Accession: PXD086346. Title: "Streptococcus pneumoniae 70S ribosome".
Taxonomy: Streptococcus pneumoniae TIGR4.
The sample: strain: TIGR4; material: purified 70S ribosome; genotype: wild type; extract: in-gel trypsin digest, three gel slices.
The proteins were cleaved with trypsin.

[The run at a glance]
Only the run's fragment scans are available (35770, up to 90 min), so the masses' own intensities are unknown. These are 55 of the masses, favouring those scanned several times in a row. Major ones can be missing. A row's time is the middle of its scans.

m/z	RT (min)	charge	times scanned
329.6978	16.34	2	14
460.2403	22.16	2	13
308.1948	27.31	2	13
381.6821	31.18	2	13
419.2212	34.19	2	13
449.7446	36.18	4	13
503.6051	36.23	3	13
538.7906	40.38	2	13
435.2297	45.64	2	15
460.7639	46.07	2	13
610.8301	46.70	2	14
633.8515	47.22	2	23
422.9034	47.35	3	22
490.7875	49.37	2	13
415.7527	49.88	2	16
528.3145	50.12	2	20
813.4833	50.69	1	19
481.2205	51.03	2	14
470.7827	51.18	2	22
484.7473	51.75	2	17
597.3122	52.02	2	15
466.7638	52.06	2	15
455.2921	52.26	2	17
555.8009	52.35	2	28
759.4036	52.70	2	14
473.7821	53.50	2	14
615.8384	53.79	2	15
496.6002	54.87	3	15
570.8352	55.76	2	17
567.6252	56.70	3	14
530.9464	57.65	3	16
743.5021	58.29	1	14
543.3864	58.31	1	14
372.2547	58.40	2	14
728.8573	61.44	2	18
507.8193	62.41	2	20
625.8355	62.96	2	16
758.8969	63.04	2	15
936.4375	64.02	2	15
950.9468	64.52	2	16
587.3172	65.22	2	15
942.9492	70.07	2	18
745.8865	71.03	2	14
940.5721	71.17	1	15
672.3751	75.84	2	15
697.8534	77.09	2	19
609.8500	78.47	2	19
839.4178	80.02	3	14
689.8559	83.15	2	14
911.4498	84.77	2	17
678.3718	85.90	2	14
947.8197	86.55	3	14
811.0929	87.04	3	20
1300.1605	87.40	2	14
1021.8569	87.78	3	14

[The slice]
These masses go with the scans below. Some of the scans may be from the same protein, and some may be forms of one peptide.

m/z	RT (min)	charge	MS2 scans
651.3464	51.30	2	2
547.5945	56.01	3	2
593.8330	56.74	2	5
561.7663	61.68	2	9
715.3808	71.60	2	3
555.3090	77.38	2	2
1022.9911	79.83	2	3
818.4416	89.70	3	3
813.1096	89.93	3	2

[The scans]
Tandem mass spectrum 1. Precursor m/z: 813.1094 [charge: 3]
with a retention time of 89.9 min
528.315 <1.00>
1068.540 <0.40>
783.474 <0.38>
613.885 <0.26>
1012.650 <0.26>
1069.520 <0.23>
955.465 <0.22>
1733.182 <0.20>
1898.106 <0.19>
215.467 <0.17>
Peaks accounted for:
  528.315 y5
  783.474 y8 +GVV
  955.465 b8
  1068.540 b9 +L
Top hit: RPEDIENTLQMTLLGVVPNLGK, uncertain

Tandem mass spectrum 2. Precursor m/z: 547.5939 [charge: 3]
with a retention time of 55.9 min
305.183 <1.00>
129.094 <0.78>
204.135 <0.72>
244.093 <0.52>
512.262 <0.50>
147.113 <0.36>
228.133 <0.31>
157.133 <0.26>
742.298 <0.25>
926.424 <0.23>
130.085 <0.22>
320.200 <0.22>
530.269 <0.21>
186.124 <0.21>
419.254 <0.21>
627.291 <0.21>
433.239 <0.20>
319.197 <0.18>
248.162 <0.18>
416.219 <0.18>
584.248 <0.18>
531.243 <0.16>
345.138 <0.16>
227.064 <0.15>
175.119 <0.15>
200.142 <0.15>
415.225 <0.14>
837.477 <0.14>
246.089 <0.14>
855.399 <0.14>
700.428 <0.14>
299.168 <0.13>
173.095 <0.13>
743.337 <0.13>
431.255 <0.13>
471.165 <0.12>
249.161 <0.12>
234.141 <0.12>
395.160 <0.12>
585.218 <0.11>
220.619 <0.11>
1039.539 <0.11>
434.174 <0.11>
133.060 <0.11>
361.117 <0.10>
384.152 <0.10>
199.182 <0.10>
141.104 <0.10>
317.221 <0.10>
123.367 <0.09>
Peaks accounted for:
  175.119 y1 +R
  512.262 y4 +HAE
  627.291 y5 +D
  742.298 y6 +D
  855.399 y7 +I
  926.424 y8 +A
  244.093 b2 +QD
  227.064 b2-NH3
  471.165 b4-H2O
  584.248 b5-H2O
  361.117 internal-DMN
Top hit: QDMNIIAIDDHAER, secure

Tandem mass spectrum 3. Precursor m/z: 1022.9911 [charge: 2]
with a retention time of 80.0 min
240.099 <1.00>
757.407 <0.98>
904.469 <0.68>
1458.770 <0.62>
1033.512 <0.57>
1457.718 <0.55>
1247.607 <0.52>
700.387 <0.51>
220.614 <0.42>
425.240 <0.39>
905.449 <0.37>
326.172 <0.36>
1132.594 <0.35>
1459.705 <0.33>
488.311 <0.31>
Peaks accounted for:
  488.311 y4
  700.387 y6 +PD
  757.407 y7 +G
  904.469 y8 +F
  1033.512 y9 +E
  1132.594 y10 +V
  1247.607 y11 +D
  240.099 b2-H2O
  326.172 internal-PLD
  425.240 internal-PLDV
Top hit: EQENSPLDVEFGPDDLLK, probable

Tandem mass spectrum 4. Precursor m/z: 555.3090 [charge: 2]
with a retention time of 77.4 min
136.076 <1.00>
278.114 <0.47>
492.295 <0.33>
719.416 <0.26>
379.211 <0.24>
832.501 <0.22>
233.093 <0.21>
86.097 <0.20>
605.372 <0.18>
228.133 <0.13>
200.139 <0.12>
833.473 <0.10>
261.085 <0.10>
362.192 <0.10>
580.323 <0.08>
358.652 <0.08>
Peaks accounted for:
  379.211 y3 +GFR
  492.295 y4 +L
  605.372 y5 +I
  719.416 y6 +N
  832.501 y7 +L
  278.114 b2 +YN
  261.085 b2-NH3
  200.139 internal-NL-CO
  228.133 internal-NL
  86.097 immonium L/I
  136.076 immonium Y
Top hit: YNLNILGFR, secure

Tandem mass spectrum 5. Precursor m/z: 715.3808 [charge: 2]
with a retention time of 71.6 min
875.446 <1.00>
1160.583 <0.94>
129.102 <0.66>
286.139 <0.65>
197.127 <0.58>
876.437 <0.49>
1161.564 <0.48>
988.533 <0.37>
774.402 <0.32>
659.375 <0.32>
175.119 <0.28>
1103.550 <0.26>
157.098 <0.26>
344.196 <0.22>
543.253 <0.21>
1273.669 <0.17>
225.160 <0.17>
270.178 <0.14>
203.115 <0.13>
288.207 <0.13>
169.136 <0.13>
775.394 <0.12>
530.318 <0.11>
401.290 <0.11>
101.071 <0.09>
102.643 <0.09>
Peaks accounted for:
  175.119 y1 +R
  288.207 y2 +L
  401.290 y3 +L
  659.375 y5 +EE
  774.402 y6 +D
  875.446 y7 +T
  988.533 y8 +I
  1103.550 y9 +D
  1160.583 y10 +G
  1273.669 y11 +I
  157.098 b2 +GV
  270.178 b3 +I
  129.102 a2
  286.139 internal-IGD
Top hit: GVIGDITDEELLR, secure

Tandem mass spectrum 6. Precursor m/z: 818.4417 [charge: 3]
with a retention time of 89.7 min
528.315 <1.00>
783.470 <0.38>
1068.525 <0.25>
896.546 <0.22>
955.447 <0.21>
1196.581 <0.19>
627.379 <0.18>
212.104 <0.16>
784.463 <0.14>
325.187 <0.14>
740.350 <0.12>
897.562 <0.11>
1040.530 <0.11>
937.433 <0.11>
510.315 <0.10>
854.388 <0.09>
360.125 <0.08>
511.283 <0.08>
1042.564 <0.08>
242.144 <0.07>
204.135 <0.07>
Peaks accounted for:
  204.135 y2 +GK
  528.315 y5 +PNL
  627.379 y6 +V
  783.470 y8 +GV
  896.546 y9 +L
  740.350 b6
  854.388 b7 +N
  955.447 b8 +T
  1068.525 b9 +L
  1196.581 b10 +Q
  511.283 y5-NH3
  937.433 b8-H2O
  1040.530 a9
  212.104 internal-PN
  325.187 internal-PNL
Top hit: RPEDIENTLQM(+15.99)TLLGVVPNLGK, probable

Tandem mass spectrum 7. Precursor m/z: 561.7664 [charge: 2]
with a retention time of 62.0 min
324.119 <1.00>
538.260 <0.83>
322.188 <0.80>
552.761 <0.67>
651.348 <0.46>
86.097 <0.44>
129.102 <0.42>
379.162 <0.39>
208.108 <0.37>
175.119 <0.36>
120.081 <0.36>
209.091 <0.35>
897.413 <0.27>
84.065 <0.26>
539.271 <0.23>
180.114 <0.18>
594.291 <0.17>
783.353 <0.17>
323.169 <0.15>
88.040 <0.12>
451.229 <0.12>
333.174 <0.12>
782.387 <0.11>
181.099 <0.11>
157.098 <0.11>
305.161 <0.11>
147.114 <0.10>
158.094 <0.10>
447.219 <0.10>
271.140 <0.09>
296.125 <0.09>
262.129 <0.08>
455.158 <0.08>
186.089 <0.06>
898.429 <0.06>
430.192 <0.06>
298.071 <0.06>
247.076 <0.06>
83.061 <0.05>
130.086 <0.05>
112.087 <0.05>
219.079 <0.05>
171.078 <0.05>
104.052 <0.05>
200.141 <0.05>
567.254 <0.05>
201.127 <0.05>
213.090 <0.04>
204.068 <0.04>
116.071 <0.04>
Peaks accounted for:
  175.119 y1 +R
  322.188 y2 +F
  451.229 y3 +E
  538.260 y4 +S
  651.348 y5 +L
  782.387 y6 +M
  897.413 y7 +D
  158.094 y1-NH3
  305.161 y2-NH3
  208.108 b2-H2O
  209.091 b2-NH3
  324.119 b3-NH3
  455.158 b4-NH3
  567.254 b5-H2O
  552.761 parent-H2O²⁺
  219.079 internal-DM-CO
  247.076 internal-DM
  86.097 immonium L/I
  88.040 immonium D
  104.052 immonium M
  112.087 immonium R-NH3
  120.081 immonium F
Top hit: QPDMLSEFR, secure

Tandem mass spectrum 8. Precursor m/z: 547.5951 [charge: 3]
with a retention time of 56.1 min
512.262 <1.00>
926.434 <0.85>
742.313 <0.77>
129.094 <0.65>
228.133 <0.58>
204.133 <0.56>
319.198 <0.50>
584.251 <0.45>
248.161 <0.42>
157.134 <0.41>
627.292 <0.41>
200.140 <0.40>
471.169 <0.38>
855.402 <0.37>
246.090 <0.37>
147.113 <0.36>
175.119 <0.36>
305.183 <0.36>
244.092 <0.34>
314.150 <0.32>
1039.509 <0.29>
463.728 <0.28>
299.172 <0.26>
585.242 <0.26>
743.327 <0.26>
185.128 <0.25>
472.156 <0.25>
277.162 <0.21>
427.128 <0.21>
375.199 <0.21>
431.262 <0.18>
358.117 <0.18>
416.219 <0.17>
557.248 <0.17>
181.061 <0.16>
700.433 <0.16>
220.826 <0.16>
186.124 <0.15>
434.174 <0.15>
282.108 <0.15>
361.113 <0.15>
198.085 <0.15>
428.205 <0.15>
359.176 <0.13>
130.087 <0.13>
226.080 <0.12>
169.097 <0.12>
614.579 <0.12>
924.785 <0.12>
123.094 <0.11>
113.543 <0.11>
Same precursor as scan 2 and at about the same time. The peaks in common include scan 2's b2, y1, y4, y5, y6, y7 and y8.
Peaks accounted for:
  175.119 y1 +R
  375.199 y3 +AE
  512.262 y4 +H
  627.292 y5 +D
  314.150 y5²⁺
  742.313 y6 +D
  855.402 y7 +I
  428.205 y7²⁺
  926.434 y8 +A
  463.728 y8²⁺
  1039.509 y9 +I
  244.092 b2 +QD
  226.080 b2-H2O
  471.169 b4-H2O
  472.156 b4-NH3
  584.251 b5-H2O
  585.242 b5-NH3
  157.134 internal-IA-CO
  185.128 internal-IA
  200.140 internal-NI-CO
  228.133 internal-NI
  246.090 internal-MN
  359.176 internal-MNI
Top hit: QDMNIIAIDDHAER, secure

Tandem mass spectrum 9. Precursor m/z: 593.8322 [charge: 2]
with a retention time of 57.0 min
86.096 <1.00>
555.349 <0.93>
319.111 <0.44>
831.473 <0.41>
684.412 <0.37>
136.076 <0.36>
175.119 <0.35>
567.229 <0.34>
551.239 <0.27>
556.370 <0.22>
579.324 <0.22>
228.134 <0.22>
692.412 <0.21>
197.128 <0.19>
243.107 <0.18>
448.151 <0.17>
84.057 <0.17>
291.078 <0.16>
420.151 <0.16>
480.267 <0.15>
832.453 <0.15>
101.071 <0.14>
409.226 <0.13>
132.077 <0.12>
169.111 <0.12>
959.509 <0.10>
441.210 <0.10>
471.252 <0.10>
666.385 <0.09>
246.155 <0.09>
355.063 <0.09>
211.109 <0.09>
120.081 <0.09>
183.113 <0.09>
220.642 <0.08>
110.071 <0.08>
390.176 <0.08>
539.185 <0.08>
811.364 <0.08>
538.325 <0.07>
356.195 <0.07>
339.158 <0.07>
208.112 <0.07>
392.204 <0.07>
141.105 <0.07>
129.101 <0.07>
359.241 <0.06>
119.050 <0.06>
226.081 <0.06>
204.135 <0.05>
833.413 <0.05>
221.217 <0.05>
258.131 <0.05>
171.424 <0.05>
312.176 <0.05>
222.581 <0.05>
Peaks accounted for:
  175.119 y1 +R
  246.155 y2 +A
  359.241 y3 +L
  684.412 y6 +EPV
  831.473 y7 +F
  480.267 y8²⁺ +Q
  228.134 b2 +IN
  356.195 b3 +Q
  538.325 y5-NH3
  666.385 y6-H2O
  211.109 b2-NH3
  390.176 internal-NQF
  86.096 immonium L/I
  101.071 immonium Q
  120.081 immonium F
Top hit: INQFEPVLAR, secure

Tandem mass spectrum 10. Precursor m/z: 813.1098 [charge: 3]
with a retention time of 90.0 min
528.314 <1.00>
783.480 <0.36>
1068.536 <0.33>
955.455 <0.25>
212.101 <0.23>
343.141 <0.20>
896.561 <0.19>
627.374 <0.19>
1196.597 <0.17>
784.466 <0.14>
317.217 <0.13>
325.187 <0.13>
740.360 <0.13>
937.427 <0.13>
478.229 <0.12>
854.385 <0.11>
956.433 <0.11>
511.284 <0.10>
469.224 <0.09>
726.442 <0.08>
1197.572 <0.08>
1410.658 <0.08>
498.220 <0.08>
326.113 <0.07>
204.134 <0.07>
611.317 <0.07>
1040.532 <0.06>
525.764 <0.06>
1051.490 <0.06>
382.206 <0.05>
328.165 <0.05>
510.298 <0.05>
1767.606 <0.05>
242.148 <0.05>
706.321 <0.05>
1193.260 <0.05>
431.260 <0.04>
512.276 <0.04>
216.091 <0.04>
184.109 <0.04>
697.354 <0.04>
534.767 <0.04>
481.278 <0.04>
Against scan 6, the neutral mass is about 16.00 Da lighter. Recurring here: scan 6's b8, b9, b10, y2, y5, y6, y8 and y9.
Peaks accounted for:
  204.134 y2 +GK
  317.217 y3 +L
  431.260 y4 +N
  528.314 y5 +P
  627.374 y6 +V
  726.442 y7 +V
  783.480 y8 +G
  896.561 y9 +L
  611.317 b5
  740.360 b6 +E
  854.385 b7 +N
  955.455 b8 +T
  478.229 b8²⁺
  1068.536 b9 +L
  534.767 b9²⁺
  1196.597 b10 +Q
  511.284 y5-NH3
  937.427 b8-H2O
  469.224 b8-H2O²⁺
  1051.490 b9-NH3
  525.764 b9-H2O²⁺
  1410.658 b12-H2O
  706.321 b12-NH3²⁺
  1040.532 a9
  184.109 internal-PN-CO
  212.101 internal-PN
  242.148 internal-LQ
  325.187 internal-PNL
  382.206 internal-PNLG
Top hit: RPEDIENTLQMTLLGVVPNLGK, secure

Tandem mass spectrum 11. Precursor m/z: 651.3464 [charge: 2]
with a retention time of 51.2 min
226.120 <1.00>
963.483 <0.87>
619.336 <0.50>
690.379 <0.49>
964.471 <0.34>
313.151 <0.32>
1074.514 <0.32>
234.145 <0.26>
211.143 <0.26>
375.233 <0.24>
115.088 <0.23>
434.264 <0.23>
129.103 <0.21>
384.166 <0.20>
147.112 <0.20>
Peaks accounted for:
  147.112 y1 +K
  234.145 y2 +S
  434.264 y4 +SL
  619.336 y6 +GQ
  690.379 y7 +A
  963.483 y9 +SW
  211.143 b2 +IP
  129.103 y1-H2O
  1074.514 y10-NH3
  226.120 internal-PQ
  313.151 internal-PQS
Top hit: IPQSWAGQSLSK, secure

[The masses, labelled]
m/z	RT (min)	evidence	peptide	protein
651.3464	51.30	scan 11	IPQSWAGQSLSK	Potassium uptake protein, Trk family (A0A0H2UMX0)
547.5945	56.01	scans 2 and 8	QDMNIIAIDDHAER	Potassium uptake protein, Trk family (A0A0H2UMX0)
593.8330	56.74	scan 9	INQFEPVLAR	Potassium uptake protein, Trk family (A0A0H2UMX0)
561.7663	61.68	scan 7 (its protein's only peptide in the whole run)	QPDMLSEFR	atpE (rests on one peptide)
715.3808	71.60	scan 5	GVIGDITDEELLR	Potassium uptake protein, Trk family (A0A0H2UMX0)
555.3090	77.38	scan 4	YNLNILGFR	Potassium uptake protein, Trk family (A0A0H2UMX0)
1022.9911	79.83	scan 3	EQENSPLDVEFGPDDLLK	Potassium uptake protein, Trk family (A0A0H2UMX0)
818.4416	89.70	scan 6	RPEDIENTLQM(+15.99)TLLGVVPNLGK	cpsC
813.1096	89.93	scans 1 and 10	RPEDIENTLQMTLLGVVPNLGK	cpsC

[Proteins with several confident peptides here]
- Scans 2, 3, 4, 5, 8, 9 and 11: 6 peptides of Potassium uptake protein, Trk family (SP_0079, A0A0H2UMX0). These scans cover residues 25-61, 155-166 and 173-199 of its 221 residues.